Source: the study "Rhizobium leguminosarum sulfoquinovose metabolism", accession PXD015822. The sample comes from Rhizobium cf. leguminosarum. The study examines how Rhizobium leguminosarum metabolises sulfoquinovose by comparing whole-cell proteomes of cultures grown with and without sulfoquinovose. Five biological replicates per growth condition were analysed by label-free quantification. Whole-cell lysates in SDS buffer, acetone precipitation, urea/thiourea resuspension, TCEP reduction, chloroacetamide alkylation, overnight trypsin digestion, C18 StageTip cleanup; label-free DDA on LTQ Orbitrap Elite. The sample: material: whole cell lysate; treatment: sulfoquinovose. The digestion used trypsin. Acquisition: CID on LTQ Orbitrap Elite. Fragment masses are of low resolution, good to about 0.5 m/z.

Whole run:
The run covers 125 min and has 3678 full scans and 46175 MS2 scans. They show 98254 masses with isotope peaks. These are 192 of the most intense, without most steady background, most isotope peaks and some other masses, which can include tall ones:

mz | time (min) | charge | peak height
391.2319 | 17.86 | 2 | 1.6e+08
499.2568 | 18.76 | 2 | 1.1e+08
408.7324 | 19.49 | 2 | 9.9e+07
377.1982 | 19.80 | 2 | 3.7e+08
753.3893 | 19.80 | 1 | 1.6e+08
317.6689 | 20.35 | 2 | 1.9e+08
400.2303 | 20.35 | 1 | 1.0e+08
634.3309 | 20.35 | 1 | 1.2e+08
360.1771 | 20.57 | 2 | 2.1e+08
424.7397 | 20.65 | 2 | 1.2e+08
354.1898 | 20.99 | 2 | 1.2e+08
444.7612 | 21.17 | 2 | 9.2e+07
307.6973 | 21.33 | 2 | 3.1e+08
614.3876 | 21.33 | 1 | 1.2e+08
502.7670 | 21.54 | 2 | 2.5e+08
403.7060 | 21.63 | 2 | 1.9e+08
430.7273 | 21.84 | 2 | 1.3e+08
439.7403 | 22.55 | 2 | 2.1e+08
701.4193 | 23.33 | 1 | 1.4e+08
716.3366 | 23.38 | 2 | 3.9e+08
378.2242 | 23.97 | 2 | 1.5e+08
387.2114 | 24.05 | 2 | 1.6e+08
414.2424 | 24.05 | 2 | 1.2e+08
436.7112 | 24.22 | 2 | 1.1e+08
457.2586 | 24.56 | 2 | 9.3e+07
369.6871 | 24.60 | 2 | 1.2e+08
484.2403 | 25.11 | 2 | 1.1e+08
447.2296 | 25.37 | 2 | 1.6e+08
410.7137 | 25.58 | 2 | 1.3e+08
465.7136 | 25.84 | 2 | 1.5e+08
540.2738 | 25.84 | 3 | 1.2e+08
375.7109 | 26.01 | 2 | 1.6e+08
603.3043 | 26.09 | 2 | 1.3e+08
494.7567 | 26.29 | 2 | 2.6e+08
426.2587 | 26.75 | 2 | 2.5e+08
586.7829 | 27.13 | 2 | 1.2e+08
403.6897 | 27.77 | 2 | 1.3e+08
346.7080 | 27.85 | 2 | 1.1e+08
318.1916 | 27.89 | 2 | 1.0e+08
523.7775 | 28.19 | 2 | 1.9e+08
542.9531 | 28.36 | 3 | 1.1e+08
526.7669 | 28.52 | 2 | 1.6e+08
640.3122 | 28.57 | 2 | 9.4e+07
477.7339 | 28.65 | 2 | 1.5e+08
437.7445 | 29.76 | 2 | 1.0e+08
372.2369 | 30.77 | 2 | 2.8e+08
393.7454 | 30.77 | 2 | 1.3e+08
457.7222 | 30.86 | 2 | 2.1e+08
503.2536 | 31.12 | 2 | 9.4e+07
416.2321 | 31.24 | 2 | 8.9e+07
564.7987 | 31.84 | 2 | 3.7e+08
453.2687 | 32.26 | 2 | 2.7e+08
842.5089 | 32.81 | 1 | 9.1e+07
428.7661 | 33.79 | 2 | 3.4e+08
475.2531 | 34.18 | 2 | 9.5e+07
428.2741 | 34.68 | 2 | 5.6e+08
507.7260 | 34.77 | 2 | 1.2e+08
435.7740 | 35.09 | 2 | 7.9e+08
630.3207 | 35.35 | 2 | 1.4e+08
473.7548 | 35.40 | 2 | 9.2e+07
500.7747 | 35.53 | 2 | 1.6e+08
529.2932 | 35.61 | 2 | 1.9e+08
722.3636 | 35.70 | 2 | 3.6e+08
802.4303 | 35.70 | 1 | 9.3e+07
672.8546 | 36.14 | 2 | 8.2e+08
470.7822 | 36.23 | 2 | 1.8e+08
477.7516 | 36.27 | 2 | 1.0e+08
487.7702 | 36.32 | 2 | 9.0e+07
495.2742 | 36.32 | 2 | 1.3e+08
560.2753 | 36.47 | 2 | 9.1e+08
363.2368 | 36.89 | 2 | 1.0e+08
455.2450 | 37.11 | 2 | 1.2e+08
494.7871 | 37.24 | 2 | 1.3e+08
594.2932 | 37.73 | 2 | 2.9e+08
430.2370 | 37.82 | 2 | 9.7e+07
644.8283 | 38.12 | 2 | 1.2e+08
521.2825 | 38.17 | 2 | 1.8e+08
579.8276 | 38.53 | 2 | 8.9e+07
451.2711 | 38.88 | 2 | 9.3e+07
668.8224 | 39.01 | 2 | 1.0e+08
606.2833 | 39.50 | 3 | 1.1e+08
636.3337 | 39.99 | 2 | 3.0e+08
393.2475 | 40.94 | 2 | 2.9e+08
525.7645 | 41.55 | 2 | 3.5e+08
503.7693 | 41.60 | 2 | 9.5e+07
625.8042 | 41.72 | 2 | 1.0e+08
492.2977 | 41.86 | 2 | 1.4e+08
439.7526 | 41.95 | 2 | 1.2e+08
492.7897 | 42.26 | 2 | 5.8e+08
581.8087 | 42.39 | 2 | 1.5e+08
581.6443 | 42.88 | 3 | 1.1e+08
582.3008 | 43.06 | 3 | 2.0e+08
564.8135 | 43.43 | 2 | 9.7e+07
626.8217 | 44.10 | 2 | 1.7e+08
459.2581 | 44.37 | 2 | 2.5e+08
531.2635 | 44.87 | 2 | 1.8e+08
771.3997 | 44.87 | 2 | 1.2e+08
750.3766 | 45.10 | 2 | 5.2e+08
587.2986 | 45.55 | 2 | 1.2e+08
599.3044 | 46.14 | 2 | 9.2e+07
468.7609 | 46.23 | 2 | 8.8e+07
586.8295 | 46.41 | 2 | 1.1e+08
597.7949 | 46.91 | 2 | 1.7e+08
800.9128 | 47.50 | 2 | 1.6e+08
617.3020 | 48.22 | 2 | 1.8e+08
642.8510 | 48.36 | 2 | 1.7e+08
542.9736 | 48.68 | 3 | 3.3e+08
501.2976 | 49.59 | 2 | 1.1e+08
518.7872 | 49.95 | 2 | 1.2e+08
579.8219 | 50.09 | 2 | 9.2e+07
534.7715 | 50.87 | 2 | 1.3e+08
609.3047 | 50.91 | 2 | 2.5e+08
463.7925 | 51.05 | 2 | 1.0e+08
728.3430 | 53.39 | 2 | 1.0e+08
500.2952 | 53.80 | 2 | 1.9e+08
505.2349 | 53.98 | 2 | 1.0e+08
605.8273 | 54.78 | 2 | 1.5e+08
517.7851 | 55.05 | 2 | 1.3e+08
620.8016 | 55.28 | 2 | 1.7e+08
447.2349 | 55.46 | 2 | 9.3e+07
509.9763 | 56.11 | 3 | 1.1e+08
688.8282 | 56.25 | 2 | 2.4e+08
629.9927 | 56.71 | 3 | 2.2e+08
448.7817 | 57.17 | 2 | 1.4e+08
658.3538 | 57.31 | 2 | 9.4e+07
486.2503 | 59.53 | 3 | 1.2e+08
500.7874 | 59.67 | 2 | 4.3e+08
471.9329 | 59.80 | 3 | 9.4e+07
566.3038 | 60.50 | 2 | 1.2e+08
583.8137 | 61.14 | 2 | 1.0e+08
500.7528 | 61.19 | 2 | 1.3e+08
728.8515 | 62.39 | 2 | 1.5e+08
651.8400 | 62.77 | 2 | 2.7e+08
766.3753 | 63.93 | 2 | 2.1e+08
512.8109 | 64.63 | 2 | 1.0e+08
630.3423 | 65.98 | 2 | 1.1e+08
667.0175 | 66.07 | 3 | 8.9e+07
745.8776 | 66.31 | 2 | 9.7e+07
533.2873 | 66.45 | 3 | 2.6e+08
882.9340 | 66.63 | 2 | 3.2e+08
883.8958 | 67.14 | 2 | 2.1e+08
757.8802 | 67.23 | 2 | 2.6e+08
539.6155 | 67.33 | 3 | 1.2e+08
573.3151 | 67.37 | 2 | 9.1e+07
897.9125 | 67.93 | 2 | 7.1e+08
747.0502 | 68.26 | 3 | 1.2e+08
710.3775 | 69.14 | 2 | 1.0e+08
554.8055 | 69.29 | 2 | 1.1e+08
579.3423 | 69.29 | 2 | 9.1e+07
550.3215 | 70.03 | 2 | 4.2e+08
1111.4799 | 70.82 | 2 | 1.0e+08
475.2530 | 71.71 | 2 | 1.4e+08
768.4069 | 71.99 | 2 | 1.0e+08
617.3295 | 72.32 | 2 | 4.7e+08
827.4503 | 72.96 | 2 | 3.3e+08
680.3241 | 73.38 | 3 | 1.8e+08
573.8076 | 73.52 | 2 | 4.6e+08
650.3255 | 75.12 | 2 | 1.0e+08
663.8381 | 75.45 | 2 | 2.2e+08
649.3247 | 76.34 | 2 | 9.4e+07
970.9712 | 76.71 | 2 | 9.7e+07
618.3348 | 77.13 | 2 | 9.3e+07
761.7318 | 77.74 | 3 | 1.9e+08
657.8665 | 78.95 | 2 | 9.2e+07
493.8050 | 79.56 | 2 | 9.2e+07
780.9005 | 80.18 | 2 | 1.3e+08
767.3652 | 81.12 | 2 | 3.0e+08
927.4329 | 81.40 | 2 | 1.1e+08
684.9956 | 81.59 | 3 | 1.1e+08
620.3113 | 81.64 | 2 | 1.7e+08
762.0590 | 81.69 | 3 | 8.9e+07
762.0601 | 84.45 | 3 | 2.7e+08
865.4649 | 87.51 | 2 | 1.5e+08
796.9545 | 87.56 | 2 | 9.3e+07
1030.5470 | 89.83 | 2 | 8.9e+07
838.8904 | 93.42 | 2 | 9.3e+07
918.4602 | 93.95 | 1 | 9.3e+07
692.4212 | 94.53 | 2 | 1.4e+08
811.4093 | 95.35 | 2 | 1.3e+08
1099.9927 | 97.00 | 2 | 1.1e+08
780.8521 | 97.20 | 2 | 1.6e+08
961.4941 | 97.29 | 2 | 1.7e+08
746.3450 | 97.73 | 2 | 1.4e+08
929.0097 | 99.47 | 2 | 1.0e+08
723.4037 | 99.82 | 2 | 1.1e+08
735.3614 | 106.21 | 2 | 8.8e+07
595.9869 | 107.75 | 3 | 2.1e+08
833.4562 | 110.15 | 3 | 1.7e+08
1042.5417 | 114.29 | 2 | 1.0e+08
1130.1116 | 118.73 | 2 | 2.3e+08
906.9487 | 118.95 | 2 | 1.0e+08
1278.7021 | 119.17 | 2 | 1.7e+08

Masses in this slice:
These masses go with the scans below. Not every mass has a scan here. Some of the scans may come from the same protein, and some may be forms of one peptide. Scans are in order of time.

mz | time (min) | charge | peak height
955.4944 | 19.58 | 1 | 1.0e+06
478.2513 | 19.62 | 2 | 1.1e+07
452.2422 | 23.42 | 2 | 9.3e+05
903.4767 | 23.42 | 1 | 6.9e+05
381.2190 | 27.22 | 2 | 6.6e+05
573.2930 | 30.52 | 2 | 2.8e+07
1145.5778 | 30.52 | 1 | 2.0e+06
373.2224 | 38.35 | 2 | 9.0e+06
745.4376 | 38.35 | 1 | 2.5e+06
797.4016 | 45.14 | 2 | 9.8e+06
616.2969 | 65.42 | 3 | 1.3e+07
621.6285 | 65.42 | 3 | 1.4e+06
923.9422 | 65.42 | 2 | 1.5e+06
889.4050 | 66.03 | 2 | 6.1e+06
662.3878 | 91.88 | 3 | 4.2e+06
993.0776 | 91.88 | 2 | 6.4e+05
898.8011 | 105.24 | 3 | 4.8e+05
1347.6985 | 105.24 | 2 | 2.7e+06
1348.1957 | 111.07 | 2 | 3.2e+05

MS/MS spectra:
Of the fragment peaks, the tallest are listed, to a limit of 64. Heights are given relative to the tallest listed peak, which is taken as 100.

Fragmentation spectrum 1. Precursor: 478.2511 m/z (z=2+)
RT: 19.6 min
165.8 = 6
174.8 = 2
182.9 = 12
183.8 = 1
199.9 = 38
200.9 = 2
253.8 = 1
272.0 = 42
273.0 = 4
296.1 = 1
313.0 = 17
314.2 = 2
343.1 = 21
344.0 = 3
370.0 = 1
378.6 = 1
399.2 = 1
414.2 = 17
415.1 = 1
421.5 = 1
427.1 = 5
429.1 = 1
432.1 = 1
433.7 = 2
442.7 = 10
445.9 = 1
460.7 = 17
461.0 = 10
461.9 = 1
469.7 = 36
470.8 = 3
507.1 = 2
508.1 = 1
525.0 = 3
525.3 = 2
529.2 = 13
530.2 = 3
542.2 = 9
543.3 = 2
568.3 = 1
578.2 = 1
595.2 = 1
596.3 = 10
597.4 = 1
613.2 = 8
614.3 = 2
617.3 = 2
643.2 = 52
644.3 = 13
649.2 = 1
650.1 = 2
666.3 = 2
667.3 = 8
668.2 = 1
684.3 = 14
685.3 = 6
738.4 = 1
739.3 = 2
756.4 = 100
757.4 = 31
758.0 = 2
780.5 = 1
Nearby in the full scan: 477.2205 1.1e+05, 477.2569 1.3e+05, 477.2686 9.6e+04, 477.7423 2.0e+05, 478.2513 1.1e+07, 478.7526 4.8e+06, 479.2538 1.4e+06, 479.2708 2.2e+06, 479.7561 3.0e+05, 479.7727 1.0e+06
Candidates: {"AQLNDAAPR": "high, 99%"}
From: Acetyltransferase component of pyruvate dehydrogenase complex (HLI17_11550, A0A7Y2R3Z9, Rhizobium laguerreae)
Peaks accounted for:
y(2): 272.0
y(3): 343.1
y(4): 414.2
y(5): 529.2
y(6): 643.2
y(7): 756.4
y(8) 2+: 442.7
b(2): 199.9
b(3): 313.0
b(4): 427.1
b(5): 542.2
b(6): 613.2
b(7): 684.3
b(2)-NH3: 182.9
b(5)-NH3: 525.3
b(6)-NH3: 596.3
b(7)-H2O: 666.3
b(7)-NH3: 667.3
y(4) 13C: 415.1
y(5) 13C: 530.2
b(5) 13C: 543.3
b(6)-NH3 13C: 597.4
b(6) 13C: 614.3
y(6) 13C: 644.3
b(7)-NH3 13C: 668.2
b(7) 13C: 685.3
y(7) 13C: 757.4

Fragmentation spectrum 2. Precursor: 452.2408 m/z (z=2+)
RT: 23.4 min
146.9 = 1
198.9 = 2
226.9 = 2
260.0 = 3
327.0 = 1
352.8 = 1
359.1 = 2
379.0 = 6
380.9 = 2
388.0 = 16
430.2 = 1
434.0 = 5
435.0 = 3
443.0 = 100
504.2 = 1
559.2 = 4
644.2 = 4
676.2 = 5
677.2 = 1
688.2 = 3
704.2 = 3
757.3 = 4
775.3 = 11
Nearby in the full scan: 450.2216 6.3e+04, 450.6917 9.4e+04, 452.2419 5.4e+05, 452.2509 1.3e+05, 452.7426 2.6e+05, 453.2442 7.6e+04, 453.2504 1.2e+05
Candidates: {"GASEEAVLK": "high, 99%"}
From: Acetyltransferase component of pyruvate dehydrogenase complex (HLI17_11550, A0A7Y2R3Z9, Rhizobium laguerreae)
Peaks accounted for:
y(2): 260.0
y(3): 359.1
y(5): 559.2
y(6): 688.2
y(7): 775.3
y(7) 2+: 388.0
b(7): 644.2
b(4)-H2O: 327.0
parent-H2O 2+: 443.0

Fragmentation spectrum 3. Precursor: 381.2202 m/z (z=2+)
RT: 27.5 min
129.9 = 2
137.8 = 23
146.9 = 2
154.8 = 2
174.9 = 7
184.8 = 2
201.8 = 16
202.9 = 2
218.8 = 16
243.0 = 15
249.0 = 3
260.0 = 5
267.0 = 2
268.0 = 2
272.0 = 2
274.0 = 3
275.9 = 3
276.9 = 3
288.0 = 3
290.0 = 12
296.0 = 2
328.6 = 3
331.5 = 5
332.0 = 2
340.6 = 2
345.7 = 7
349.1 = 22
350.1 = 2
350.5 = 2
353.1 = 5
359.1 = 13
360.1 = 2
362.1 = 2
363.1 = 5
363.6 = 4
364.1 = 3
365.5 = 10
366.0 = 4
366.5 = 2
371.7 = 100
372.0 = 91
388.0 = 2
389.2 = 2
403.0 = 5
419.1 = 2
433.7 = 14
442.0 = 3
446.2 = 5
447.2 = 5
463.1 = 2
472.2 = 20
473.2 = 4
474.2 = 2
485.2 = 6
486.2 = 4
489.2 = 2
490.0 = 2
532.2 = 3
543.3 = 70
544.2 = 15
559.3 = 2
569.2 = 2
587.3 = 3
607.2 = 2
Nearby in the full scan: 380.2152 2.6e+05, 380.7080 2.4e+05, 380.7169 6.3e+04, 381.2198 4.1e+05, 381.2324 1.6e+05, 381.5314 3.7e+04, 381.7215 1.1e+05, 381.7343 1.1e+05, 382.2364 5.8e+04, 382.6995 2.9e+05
Candidates: {"AM(+15.99)ALALR": "high, 98%"}
From: Acetyltransferase component of pyruvate dehydrogenase complex (HLI17_11550, A0A7Y2R3Z9, Rhizobium laguerreae)
Peaks accounted for:
y(1): 174.9
y(2): 288.0
y(3): 359.1
y(4): 472.2
y(5): 543.3
b(2): 218.8
b(3): 290.0
b(4): 403.0
b(5): 474.2
b(6): 587.3
b(6)-H2O: 569.2
parent-H2O 2+: 372.0
y(3) 13C: 360.1
y(4) 13C: 473.2
y(5) 13C: 544.2

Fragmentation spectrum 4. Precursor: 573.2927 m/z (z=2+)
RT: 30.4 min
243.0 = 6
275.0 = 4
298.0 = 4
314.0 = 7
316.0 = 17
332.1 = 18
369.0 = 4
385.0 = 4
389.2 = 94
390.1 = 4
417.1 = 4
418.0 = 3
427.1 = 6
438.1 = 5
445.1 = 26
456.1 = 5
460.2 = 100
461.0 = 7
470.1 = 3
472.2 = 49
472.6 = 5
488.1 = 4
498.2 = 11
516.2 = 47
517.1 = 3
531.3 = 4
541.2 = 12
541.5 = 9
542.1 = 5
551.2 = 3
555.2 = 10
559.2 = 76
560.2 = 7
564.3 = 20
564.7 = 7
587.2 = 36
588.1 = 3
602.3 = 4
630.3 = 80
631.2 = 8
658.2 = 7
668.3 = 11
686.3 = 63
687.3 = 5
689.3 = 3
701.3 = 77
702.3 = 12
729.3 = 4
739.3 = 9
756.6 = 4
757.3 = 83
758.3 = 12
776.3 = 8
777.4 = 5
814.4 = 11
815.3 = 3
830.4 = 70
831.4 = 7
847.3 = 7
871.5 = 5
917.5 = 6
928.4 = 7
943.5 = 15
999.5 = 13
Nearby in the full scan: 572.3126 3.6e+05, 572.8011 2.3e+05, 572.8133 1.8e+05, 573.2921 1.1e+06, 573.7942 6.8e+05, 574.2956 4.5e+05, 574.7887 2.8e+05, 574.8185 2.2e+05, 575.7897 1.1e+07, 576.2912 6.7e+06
Candidates: {"SDIEAAVAGGGAK": "high, 99%"}
From: Acetyltransferase component of pyruvate dehydrogenase complex (HLI17_11550, A0A7Y2R3Z9, Rhizobium laguerreae)
Peaks accounted for:
y(3): 275.0
y(4): 332.1
y(5): 389.2
y(6): 460.2
y(7): 559.2
y(8): 630.3
y(9): 701.3
y(10): 830.4
y(11): 943.5
y(11) 2+: 472.2
b(3): 316.0
b(4): 445.1
b(5): 516.2
b(6): 587.2
b(7): 686.3
b(8): 757.3
b(9): 814.4
b(10): 871.5
b(11): 928.4
b(12): 999.5
b(3)-H2O: 298.0
b(4)-H2O: 427.1
b(5)-H2O: 498.2
b(7)-H2O: 668.3
b(8)-H2O: 739.3
a(4): 417.1
a(5): 488.1
a(8): 729.3
parent-H2O 2+: 564.3
y(5) 13C: 390.1
y(6) 13C: 461.0
b(5) 13C: 517.1
y(7) 13C: 560.2
b(6) 13C: 588.1
y(8) 13C: 631.2
b(7) 13C: 687.3
y(9) 13C: 702.3
b(8) 13C: 758.3
b(9) 13C: 815.3
y(10) 13C: 831.4

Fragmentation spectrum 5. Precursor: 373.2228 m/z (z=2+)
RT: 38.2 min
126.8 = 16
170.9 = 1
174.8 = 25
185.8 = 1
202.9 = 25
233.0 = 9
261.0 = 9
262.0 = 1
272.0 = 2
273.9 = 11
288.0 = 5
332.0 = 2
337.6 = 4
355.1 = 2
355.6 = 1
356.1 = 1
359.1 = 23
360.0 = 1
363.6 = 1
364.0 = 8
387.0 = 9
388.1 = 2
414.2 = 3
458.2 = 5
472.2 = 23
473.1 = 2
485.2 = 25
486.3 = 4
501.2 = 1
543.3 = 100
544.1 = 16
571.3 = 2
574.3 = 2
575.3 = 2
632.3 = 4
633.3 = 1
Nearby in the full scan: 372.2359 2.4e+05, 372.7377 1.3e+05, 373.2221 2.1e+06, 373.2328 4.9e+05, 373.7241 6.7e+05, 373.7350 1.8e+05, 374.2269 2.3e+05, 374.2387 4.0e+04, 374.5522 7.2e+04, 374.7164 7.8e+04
Against scan 3, this peptide measures about 15.99 Da lighter. The peaks in common include that scan's y(2), y(3), y(4) and y(5). Moved by the same mass: scan 3's b(2) to 202.9, b(3) to 273.9, b(4) to 387.0, b(5) to 458.2.
Candidates: {"AMALALR": "high, 98%"}
From: Acetyltransferase component of pyruvate dehydrogenase complex (HLI17_11550, A0A7Y2R3Z9, Rhizobium laguerreae)
Peaks accounted for:
y(2): 288.0
y(3): 359.1
y(4): 472.2
y(5): 543.3
y(5) 2+: 272.0
y(6) 2+: 337.6
b(2): 202.9
b(3): 273.9
b(4): 387.0
b(5): 458.2
y(1) or a(2): 174.8
parent-H2O 2+: 364.0
y(3) 13C: 360.0
b(4) 13C: 388.1
y(4) 13C: 473.1
y(5) 13C: 544.1

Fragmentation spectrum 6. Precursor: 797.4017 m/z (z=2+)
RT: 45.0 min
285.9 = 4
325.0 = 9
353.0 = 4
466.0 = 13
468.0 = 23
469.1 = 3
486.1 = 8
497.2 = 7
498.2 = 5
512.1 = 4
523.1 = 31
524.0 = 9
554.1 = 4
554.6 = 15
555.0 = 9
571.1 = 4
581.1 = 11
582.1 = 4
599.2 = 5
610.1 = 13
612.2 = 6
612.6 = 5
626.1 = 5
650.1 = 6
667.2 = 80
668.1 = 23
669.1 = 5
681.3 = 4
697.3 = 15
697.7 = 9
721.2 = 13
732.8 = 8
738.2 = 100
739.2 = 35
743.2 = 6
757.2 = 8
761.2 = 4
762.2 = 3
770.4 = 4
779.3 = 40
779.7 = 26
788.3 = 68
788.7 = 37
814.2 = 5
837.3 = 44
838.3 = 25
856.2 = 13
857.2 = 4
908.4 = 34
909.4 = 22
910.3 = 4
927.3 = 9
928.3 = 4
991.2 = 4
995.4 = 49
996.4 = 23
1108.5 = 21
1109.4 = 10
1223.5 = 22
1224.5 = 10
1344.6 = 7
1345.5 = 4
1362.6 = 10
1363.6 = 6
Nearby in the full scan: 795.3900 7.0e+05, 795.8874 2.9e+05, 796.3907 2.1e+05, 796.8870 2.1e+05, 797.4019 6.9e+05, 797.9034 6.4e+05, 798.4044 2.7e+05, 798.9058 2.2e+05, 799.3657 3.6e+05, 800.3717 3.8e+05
Candidates: {"EAGIDLSAVAGSGPHGR": "high, 99%"}
From: Acetyltransferase component of pyruvate dehydrogenase complex (HLI17_11550, A0A7Y2R3Z9, Rhizobium laguerreae)
Peaks accounted for:
y(4): 466.0
y(5): 523.1
y(6): 610.1
y(7): 667.2
y(8): 738.2
y(9): 837.3
y(10): 908.4
y(11): 995.4
y(12): 1108.5
y(12) 2+: 554.6
y(13): 1223.5
y(13) 2+: 612.2
y(15) 2+: 697.3
y(16) 2+: 732.8
b(5): 486.1
b(6): 599.2
b(8): 757.2
b(9): 856.2
b(10): 927.3
b(15): 1362.6
y(7)-NH3: 650.1
y(8)-NH3: 721.2
b(4)-H2O: 353.0
b(5)-H2O: 468.0
b(6)-H2O: 581.1
b(15)-H2O: 1344.6
a(6): 571.1
parent-H2O 2+: 788.3
y(5) 13C: 524.0
b(6)-H2O 13C: 582.1
y(8) 13C: 739.2
b(9) 13C: 857.2
b(10) 13C: 928.3
y(11) 13C: 996.4
y(12) 13C: 1109.4
y(13) 13C: 1224.5
b(15)-H2O 13C: 1345.5
b(15) 13C: 1363.6

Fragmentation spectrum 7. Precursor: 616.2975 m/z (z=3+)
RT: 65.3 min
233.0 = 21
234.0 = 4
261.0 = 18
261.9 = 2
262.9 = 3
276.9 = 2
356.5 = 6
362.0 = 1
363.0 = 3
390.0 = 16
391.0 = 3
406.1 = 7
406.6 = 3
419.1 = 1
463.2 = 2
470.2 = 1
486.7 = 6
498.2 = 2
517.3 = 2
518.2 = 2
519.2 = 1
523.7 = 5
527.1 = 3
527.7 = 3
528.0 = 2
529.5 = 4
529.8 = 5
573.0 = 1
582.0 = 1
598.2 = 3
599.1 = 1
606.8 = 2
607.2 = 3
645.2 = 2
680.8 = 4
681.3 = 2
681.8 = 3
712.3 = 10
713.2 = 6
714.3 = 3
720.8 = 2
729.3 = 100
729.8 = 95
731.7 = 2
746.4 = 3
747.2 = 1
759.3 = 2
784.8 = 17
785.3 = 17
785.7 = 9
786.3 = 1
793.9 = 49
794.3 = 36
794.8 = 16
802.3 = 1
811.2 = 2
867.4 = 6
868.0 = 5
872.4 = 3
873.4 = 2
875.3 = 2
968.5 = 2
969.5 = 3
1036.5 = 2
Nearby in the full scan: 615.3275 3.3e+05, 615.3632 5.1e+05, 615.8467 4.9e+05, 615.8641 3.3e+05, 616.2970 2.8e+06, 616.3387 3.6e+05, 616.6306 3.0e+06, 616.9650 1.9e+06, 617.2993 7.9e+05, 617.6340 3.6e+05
Candidates: {"LFEPGSYELVPHDGMR": "high, 99%"}
From: Acetyltransferase component of pyruvate dehydrogenase complex (HLI17_11550, A0A7Y2R3Z9, Rhizobium laguerreae)
Peaks accounted for:
y(3): 363.0
y(6): 712.3
y(12) 2+: 680.8
y(13) 2+: 729.3
y(14) 2+: 793.9
y(15) 2+: 867.4
b(2): 261.0
b(3): 390.0
y(5)-NH3: 598.2
y(14)-H2O 2+: 784.8
a(2): 233.0
b(3) 13C: 391.0
y(5)-NH3 13C: 599.1
y(6) 13C: 713.2

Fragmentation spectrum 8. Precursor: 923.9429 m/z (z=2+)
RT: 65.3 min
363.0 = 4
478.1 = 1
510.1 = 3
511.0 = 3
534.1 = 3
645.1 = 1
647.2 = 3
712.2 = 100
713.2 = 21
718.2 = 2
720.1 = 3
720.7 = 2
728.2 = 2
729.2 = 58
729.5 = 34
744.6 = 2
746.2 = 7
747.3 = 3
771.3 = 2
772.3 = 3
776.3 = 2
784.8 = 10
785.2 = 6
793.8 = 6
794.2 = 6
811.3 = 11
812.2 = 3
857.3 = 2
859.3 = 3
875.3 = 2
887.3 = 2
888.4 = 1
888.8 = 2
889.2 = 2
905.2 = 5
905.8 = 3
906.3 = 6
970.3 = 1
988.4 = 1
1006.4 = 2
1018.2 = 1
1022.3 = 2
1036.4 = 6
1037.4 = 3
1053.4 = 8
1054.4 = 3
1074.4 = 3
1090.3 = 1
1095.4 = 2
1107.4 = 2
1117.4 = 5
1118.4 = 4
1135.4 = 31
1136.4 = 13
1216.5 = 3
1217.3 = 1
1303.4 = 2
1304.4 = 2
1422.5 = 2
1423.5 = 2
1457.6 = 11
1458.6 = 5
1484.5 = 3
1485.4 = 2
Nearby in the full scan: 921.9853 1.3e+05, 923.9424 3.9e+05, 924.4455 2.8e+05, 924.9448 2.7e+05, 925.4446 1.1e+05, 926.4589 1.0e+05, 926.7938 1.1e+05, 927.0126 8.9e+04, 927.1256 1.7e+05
The same neutral mass as scan 7, at another charge and at about the same time. Shared peaks include scan 7's y(3), y(6), y(13) 2+ and y(14) 2+.
Candidates: {"LFEPGSYELVPHDGMR": "high, 99%"}
From: Acetyltransferase component of pyruvate dehydrogenase complex (HLI17_11550, A0A7Y2R3Z9, Rhizobium laguerreae)
Peaks accounted for:
y(3): 363.0
y(4): 478.1
y(6): 712.2
y(7): 811.3
y(9): 1053.4
y(10): 1216.5
y(11): 1303.4
y(13): 1457.6
y(13) 2+: 729.2
y(14) 2+: 793.8
b(10): 1135.4
b(13): 1484.5
y(14)-H2O 2+: 784.8
b(7)-H2O: 776.3
b(8)-H2O: 905.2
b(10)-H2O: 1117.4
a(10): 1107.4
y(6) 13C: 713.2
y(7) 13C: 812.2
y(9) 13C: 1054.4
b(10)-H2O 13C: 1118.4
b(10) 13C: 1136.4
y(10) 13C: 1217.3
y(11) 13C: 1304.4
y(13) 13C: 1458.6
b(13) 13C: 1485.4

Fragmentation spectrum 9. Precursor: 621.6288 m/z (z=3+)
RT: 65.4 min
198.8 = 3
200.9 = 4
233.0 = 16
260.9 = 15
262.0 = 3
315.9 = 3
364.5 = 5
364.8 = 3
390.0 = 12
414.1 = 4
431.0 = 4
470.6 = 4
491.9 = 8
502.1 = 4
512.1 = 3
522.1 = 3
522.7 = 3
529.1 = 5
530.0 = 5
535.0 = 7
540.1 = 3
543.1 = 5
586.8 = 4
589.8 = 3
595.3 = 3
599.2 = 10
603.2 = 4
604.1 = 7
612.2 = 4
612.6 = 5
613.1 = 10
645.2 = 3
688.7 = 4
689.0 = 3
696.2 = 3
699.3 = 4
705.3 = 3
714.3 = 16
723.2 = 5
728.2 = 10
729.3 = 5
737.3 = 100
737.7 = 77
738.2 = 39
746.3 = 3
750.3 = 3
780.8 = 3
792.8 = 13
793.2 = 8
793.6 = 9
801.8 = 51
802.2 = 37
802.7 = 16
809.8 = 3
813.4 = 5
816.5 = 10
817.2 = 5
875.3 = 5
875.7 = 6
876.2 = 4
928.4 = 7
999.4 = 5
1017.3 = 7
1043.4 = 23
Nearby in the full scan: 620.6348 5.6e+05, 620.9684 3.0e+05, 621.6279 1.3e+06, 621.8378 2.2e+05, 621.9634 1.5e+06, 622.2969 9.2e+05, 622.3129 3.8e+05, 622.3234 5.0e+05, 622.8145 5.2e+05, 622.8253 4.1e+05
Against scan 8, this peptide measures about 15.99 Da heavier. Shifted by that mass, divided by the ion's charge: that scan's y(6) to 728.2, y(13) 2+ to 737.3, y(14) 2+ to 801.8.
Candidates: {"LFEPGSYELVPHDGM(+15.99)R": "high, 98%"}
From: Acetyltransferase component of pyruvate dehydrogenase complex (HLI17_11550, A0A7Y2R3Z9, Rhizobium laguerreae)
Peaks accounted for:
y(6): 728.2
y(8) 2+: 470.6
y(12) 2+: 688.7
y(13) 2+: 737.3
y(13) 3+: 491.9
y(14) 2+: 801.8
y(15) 2+: 875.3
b(2): 260.9
b(3): 390.0
y(14)-H2O 2+: 792.8
a(2): 233.0
b(6)-H2O or y(5)-H2O: 613.1
y(6) 13C: 729.3

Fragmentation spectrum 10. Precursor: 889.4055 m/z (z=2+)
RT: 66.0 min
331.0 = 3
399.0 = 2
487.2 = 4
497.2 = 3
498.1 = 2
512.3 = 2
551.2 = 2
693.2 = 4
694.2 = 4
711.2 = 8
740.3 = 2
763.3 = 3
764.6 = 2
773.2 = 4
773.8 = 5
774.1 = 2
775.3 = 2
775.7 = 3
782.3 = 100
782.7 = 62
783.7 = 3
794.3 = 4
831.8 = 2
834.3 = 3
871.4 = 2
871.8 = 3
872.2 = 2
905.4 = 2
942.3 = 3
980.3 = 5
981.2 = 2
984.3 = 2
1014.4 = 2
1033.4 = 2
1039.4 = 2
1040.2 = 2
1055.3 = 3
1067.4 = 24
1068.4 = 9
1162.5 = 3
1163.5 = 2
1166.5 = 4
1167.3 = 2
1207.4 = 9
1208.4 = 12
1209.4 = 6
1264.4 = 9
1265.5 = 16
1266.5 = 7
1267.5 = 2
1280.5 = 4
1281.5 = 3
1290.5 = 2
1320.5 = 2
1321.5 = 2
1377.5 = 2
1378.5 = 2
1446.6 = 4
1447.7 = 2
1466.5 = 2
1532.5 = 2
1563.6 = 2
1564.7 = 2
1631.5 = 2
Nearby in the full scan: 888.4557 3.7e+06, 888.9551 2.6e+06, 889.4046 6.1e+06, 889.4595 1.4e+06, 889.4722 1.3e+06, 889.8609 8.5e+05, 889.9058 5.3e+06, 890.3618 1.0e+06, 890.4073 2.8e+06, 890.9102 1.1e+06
Candidates: {"DVPDANVSWTDSNMVK": "high, 99%"}
From: Acetyltransferase component of pyruvate dehydrogenase complex (HLI17_11550, A0A7Y2R3Z9, Rhizobium laguerreae)
Peaks accounted for:
y(7): 794.3
y(8): 980.3
y(9): 1067.4
y(10): 1166.5
y(11): 1280.5
y(14) 2+: 782.3
b(7): 711.2
y(14)-H2O 2+: 773.2
b(7)-NH3: 694.2
a(4): 399.0
y(8) 13C: 981.2
y(11) 13C: 1281.5

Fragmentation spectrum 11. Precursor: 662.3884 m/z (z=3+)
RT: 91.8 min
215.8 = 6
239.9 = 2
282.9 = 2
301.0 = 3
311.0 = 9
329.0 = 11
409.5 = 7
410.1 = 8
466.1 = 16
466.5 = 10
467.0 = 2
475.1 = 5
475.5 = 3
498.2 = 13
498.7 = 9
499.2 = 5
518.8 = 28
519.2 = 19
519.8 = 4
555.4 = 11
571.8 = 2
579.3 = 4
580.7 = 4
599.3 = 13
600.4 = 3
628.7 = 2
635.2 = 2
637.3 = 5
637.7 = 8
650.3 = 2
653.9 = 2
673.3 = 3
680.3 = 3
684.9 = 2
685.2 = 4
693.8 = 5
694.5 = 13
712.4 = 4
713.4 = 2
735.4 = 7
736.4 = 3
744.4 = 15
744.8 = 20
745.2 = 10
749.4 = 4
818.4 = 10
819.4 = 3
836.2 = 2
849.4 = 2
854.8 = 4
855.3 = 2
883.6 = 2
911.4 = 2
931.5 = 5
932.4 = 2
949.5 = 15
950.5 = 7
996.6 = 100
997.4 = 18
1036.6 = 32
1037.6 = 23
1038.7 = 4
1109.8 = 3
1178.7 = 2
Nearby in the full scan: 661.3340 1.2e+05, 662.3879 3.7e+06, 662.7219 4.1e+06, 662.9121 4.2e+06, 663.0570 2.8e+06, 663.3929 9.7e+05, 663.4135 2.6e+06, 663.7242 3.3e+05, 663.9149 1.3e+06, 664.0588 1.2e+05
Candidates: {"HADVGVAVSIPGGLITPIIR": "high, 99%"}
From: Acetyltransferase component of pyruvate dehydrogenase complex (HLI17_11550, A0A7Y2R3Z9, Rhizobium laguerreae)
Peaks accounted for:
y(4): 498.2
y(5): 599.3
y(6): 712.4
y(10): 1036.6
y(10) 2+: 518.8
b(6): 579.3
b(7): 650.3
b(8): 749.4
b(9): 836.2
b(10): 949.5
b(10) 2+: 475.1
b(13) 2+: 580.7
b(14) 2+: 637.3
b(15) 2+: 693.8
b(9)-H2O: 818.4
b(10)-H2O 2+: 466.1
b(16) 2+ or y(15)-H2O 2+: 744.4
y(5) 13C: 600.4
y(6) 13C: 713.4
b(9)-H2O 13C: 819.4
b(10) 13C: 950.5
y(10) 13C: 1037.6

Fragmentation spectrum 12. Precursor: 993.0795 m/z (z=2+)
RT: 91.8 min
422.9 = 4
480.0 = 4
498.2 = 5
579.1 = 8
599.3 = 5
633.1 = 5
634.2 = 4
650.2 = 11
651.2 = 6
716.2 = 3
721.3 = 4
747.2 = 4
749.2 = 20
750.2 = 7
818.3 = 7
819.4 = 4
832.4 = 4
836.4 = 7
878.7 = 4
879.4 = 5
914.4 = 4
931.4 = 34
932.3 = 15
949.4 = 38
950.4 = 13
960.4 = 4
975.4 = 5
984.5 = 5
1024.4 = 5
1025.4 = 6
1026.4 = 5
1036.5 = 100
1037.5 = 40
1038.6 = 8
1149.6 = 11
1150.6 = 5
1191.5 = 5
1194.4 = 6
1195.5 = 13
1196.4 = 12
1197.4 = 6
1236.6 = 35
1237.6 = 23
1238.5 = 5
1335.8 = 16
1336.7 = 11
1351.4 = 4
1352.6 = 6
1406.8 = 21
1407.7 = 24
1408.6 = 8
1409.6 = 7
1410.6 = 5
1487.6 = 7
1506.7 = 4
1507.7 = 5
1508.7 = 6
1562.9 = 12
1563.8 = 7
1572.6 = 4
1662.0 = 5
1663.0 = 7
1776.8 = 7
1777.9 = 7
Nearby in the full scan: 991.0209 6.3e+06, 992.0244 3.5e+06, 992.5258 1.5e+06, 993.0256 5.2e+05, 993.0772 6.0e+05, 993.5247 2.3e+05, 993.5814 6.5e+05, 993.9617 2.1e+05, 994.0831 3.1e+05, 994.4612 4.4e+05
The same neutral mass as scan 11, at another charge and at about the same time. The peaks in common include scan 11's b(6), b(7), b(8), b(9), b(10), y(4), y(5) and y(10).
Candidates: {"HADVGVAVSIPGGLITPIIR": "high, 99%"}
From: Acetyltransferase component of pyruvate dehydrogenase complex (HLI17_11550, A0A7Y2R3Z9, Rhizobium laguerreae)
Peaks accounted for:
y(4): 498.2
y(5): 599.3
y(10): 1036.5
y(11): 1149.6
y(12): 1236.6
y(13): 1335.8
y(14): 1406.8
y(16): 1562.9
y(17): 1662.0
b(5): 480.0
b(6): 579.1
b(7): 650.2
b(8): 749.2
b(9): 836.4
b(10): 949.4
b(16): 1487.6
b(9)-H2O: 818.3
b(10)-H2O: 931.4
a(8): 721.3
b(7) 13C: 651.2
b(8) 13C: 750.2
b(9)-H2O 13C: 819.4
b(10)-H2O 13C: 932.3
b(10) 13C: 950.4
y(10) 13C: 1037.5
y(11) 13C: 1150.6
y(12) 13C: 1237.6
y(13) 13C: 1336.7
y(16) 13C: 1563.8

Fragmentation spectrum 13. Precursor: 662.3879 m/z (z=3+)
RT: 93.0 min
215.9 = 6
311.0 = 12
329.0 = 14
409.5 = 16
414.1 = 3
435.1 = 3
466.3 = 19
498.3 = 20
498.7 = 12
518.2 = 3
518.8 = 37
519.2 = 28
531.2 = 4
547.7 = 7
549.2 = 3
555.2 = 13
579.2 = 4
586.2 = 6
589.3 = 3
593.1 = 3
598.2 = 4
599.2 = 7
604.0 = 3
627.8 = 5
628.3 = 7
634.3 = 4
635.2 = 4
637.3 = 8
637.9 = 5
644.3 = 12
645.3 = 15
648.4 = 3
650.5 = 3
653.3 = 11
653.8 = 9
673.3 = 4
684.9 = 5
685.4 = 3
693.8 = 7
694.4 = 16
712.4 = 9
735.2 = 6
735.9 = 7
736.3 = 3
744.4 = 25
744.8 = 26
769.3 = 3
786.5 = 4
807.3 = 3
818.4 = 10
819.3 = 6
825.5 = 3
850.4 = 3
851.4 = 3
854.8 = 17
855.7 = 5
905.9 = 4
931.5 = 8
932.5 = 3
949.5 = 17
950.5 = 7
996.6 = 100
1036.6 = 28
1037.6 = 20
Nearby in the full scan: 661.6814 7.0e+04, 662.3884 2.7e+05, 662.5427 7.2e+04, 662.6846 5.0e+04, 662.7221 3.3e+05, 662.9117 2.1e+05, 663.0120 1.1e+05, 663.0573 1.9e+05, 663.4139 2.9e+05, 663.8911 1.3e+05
Same precursor as scan 11. Shared peaks include that scan's b(6), b(10), b(14) 2+, b(15) 2+, y(4), y(6), y(10) and y(10) 2+.
Candidates: {"HADVGVAVSIPGGLITPIIR": "fairly high, 90%"}
From: Acetyltransferase component of pyruvate dehydrogenase complex (HLI17_11550, A0A7Y2R3Z9, Rhizobium laguerreae)
Peaks accounted for:
y(4): 498.3
y(6): 712.4
y(7): 825.5
y(10): 1036.6
y(10) 2+: 518.8
b(6): 579.2
b(10): 949.5
b(14) 2+: 637.3
b(15) 2+: 693.8
b(16) 2+: 744.4
b(9)-H2O: 818.4
b(10)-H2O: 931.5
b(10)-H2O 2+: 466.3
b(9)-H2O 13C: 819.3
b(10)-H2O 13C: 932.5
b(10) 13C: 950.5
y(10) 13C: 1037.6

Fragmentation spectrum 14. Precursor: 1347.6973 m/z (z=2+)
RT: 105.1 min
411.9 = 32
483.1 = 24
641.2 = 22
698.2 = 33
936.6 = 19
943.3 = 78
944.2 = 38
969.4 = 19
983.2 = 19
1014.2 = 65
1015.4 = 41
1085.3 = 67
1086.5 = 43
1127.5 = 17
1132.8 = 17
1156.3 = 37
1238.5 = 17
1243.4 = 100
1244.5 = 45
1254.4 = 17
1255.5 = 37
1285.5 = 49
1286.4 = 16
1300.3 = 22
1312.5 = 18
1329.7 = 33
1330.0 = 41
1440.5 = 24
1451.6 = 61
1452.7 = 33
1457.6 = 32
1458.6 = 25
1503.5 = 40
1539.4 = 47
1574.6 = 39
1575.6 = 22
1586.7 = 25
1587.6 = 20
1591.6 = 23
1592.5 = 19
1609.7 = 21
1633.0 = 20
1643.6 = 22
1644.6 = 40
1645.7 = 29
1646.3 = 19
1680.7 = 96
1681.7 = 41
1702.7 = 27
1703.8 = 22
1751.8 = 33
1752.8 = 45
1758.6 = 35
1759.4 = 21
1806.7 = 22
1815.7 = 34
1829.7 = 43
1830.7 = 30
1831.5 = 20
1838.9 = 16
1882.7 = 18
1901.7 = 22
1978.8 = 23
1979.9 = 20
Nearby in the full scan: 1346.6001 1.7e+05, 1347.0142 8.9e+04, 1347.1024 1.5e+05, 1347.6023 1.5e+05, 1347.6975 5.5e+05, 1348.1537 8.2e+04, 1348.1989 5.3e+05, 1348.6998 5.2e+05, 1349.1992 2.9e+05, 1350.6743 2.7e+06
Candidates: {"VNALIAVLAADGEDVSAAASSAGSAAPAPK": "high, 99%"}
From: Acetyltransferase component of pyruvate dehydrogenase complex (HLI17_11550, A0A7Y2R3Z9, Rhizobium laguerreae)
Peaks accounted for:
y(4): 411.9
y(5): 483.1
y(7): 641.2
y(8): 698.2
y(11): 943.3
y(12): 1014.2
y(13): 1085.3
y(14): 1156.3
y(15): 1243.4
y(17): 1457.6
y(18): 1586.7
y(19): 1643.6
y(20): 1758.6
y(21): 1829.7
b(10): 936.6
b(15): 1451.6
b(17): 1609.7
b(18): 1680.7
b(19): 1751.8
b(20): 1838.9
y(17)-NH3: 1440.5
y(22)-H2O: 1882.7
b(17)-H2O: 1591.6
b(22)-H2O: 1978.8
y(11) 13C: 944.2
y(12) 13C: 1015.4
y(13) 13C: 1086.5
y(15) 13C: 1244.5
b(15) 13C: 1452.7
y(17) 13C: 1458.6
y(18) 13C: 1587.6
b(17)-H2O 13C: 1592.5
b(18) 13C: 1681.7
y(20) 13C: 1759.4
y(21) 13C: 1830.7
b(22)-H2O 13C: 1979.9

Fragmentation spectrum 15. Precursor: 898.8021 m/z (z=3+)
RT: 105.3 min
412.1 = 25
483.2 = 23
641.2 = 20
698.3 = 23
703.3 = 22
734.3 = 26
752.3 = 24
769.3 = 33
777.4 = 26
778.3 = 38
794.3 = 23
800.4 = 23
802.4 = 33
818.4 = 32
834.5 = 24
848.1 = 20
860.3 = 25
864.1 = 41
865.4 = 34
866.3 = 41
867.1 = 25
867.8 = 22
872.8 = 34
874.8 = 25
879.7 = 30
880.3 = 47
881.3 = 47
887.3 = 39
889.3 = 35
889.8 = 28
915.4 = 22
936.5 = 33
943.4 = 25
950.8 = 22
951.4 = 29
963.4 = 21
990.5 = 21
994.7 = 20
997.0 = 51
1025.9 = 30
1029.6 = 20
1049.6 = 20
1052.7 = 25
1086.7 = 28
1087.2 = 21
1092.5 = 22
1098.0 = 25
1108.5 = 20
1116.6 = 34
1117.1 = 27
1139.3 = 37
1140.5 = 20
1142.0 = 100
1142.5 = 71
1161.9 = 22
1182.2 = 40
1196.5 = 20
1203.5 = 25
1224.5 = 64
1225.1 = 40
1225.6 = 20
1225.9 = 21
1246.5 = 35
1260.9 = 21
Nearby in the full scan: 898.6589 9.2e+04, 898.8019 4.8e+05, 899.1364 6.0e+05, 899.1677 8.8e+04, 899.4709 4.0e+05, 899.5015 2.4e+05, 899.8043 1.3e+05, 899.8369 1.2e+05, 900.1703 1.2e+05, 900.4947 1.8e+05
The same neutral mass as scan 14, at another charge and at about the same time. The peaks in common include scan 14's b(10), y(4), y(5), y(7), y(8) and y(11).
Candidates: {"VNALIAVLAADGEDVSAAASSAGSAAPAPK": "fairly high, 90%"}
From: Acetyltransferase component of pyruvate dehydrogenase complex (HLI17_11550, A0A7Y2R3Z9, Rhizobium laguerreae)
Peaks accounted for:
y(4): 412.1
y(5): 483.2
y(7): 641.2
y(8): 698.3
y(9): 769.3
y(11): 943.4
y(20) 2+: 880.3
y(21) 2+: 915.4
y(22) 2+: 950.8
y(25) 2+: 1092.5
b(9): 865.4
b(10): 936.5
b(12): 1108.5
b(21) 2+: 963.4
b(26) 2+: 1142.0
y(9)-NH3: 752.3
b(8)-NH3: 777.4
b(8) or y(18) 2+: 794.3

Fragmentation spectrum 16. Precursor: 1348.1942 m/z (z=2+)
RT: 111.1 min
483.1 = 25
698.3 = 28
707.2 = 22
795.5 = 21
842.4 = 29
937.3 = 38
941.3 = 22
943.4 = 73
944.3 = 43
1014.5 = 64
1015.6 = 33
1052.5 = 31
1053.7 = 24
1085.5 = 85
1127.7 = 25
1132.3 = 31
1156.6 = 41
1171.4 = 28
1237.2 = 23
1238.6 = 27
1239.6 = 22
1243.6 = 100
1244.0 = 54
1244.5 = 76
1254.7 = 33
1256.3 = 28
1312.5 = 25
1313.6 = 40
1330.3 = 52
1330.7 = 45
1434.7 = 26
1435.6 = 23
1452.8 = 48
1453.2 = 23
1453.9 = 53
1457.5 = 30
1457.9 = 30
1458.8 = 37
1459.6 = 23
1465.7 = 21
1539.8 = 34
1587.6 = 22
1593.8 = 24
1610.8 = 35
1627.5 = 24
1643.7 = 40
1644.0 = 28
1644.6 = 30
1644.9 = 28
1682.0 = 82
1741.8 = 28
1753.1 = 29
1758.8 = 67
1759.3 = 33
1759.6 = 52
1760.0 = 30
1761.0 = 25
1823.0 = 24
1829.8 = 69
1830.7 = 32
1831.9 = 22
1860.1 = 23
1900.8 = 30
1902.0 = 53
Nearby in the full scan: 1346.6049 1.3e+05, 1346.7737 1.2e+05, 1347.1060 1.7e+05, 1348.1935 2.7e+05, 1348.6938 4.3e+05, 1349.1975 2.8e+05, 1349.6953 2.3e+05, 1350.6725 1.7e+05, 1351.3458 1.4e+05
Against scan 14, this peptide measures about 0.99 Da heavier. Shared peaks include that scan's y(12), y(13), y(14), y(15), y(17), y(19), y(20) and y(21).
Candidates: {"VN(+0.98)ALIAVLAADGEDVSAAASSAGSAAPAPK": "medium, 80%"}
From: Acetyltransferase component of pyruvate dehydrogenase complex (HLI17_11550, A0A7Y2R3Z9, Rhizobium laguerreae), if the peptide is right
Peaks accounted for:
y(8): 698.3
y(11): 943.4
y(12): 1014.5
y(13): 1085.5
y(14): 1156.6
y(15): 1243.6
y(17): 1457.9
y(19): 1643.7
y(20): 1758.8
y(21): 1829.8
y(22): 1900.8
b(8): 795.5
b(11): 1052.5
b(13): 1238.6
b(15): 1452.8
b(16): 1539.8
b(17): 1610.8
b(18): 1682.0
y(20)-NH3: 1741.8
b(15)-H2O: 1434.7
b(17)-NH3: 1593.8
b(20)-NH3: 1823.0
y(11) 13C: 944.3
y(12) 13C: 1015.6
b(13) 13C: 1239.6
b(15)-H2O 13C: 1435.6
y(21) 13C: 1830.7

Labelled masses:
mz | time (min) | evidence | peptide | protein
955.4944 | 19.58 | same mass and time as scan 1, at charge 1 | AQLNDAAPR | Acetyltransferase component of pyruvate dehydrogenase complex (A0A7Y2R3Z9)
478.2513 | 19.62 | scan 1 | AQLNDAAPR | Acetyltransferase component of pyruvate dehydrogenase complex (A0A7Y2R3Z9)
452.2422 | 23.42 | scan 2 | GASEEAVLK | Acetyltransferase component of pyruvate dehydrogenase complex (A0A7Y2R3Z9)
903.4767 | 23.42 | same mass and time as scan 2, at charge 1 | GASEEAVLK | Acetyltransferase component of pyruvate dehydrogenase complex (A0A7Y2R3Z9)
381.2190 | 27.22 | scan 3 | AM(+15.99)ALALR | Acetyltransferase component of pyruvate dehydrogenase complex (A0A7Y2R3Z9)
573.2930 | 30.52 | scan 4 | SDIEAAVAGGGAK | Acetyltransferase component of pyruvate dehydrogenase complex (A0A7Y2R3Z9)
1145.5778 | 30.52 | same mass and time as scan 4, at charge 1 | SDIEAAVAGGGAK | Acetyltransferase component of pyruvate dehydrogenase complex (A0A7Y2R3Z9)
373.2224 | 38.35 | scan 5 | AMALALR | Acetyltransferase component of pyruvate dehydrogenase complex (A0A7Y2R3Z9)
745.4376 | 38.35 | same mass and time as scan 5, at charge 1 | AMALALR | Acetyltransferase component of pyruvate dehydrogenase complex (A0A7Y2R3Z9)
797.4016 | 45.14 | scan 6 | EAGIDLSAVAGSGPHGR | Acetyltransferase component of pyruvate dehydrogenase complex (A0A7Y2R3Z9)
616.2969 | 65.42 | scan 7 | LFEPGSYELVPHDGMR | Acetyltransferase component of pyruvate dehydrogenase complex (A0A7Y2R3Z9)
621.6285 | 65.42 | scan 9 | LFEPGSYELVPHDGM(+15.99)R | Acetyltransferase component of pyruvate dehydrogenase complex (A0A7Y2R3Z9)
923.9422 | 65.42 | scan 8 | LFEPGSYELVPHDGMR | Acetyltransferase component of pyruvate dehydrogenase complex (A0A7Y2R3Z9)
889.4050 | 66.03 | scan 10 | DVPDANVSWTDSNMVK | Acetyltransferase component of pyruvate dehydrogenase complex (A0A7Y2R3Z9)
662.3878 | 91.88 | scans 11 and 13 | HADVGVAVSIPGGLITPIIR | Acetyltransferase component of pyruvate dehydrogenase complex (A0A7Y2R3Z9)
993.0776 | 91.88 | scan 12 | HADVGVAVSIPGGLITPIIR | Acetyltransferase component of pyruvate dehydrogenase complex (A0A7Y2R3Z9)
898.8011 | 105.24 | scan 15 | VNALIAVLAADGEDVSAAASSAGSAAPAPK | Acetyltransferase component of pyruvate dehydrogenase complex (A0A7Y2R3Z9)
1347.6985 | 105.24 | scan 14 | VNALIAVLAADGEDVSAAASSAGSAAPAPK | Acetyltransferase component of pyruvate dehydrogenase complex (A0A7Y2R3Z9)
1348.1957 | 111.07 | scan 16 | VN(+0.98)ALIAVLAADGEDVSAAASSAGSAAPAPK (uncertain) | Acetyltransferase component of pyruvate dehydrogenase complex (A0A7Y2R3Z9), if the peptide is right

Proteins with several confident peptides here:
- Scans 1, 2, 3, 4, 5, 6, 7, 8, 9, 10, 11, 12, 13, 14 and 15: 9 peptides of Acetyltransferase component of pyruvate dehydrogenase complex (HLI17_11550, A0A7Y2R3Z9, Rhizobium laguerreae). These scans cover residues 70-99, 151-167, 171-183, 204-228, 261-269, 287-309 and 312-331 of its 449 residues. Scan 16 may belong here too.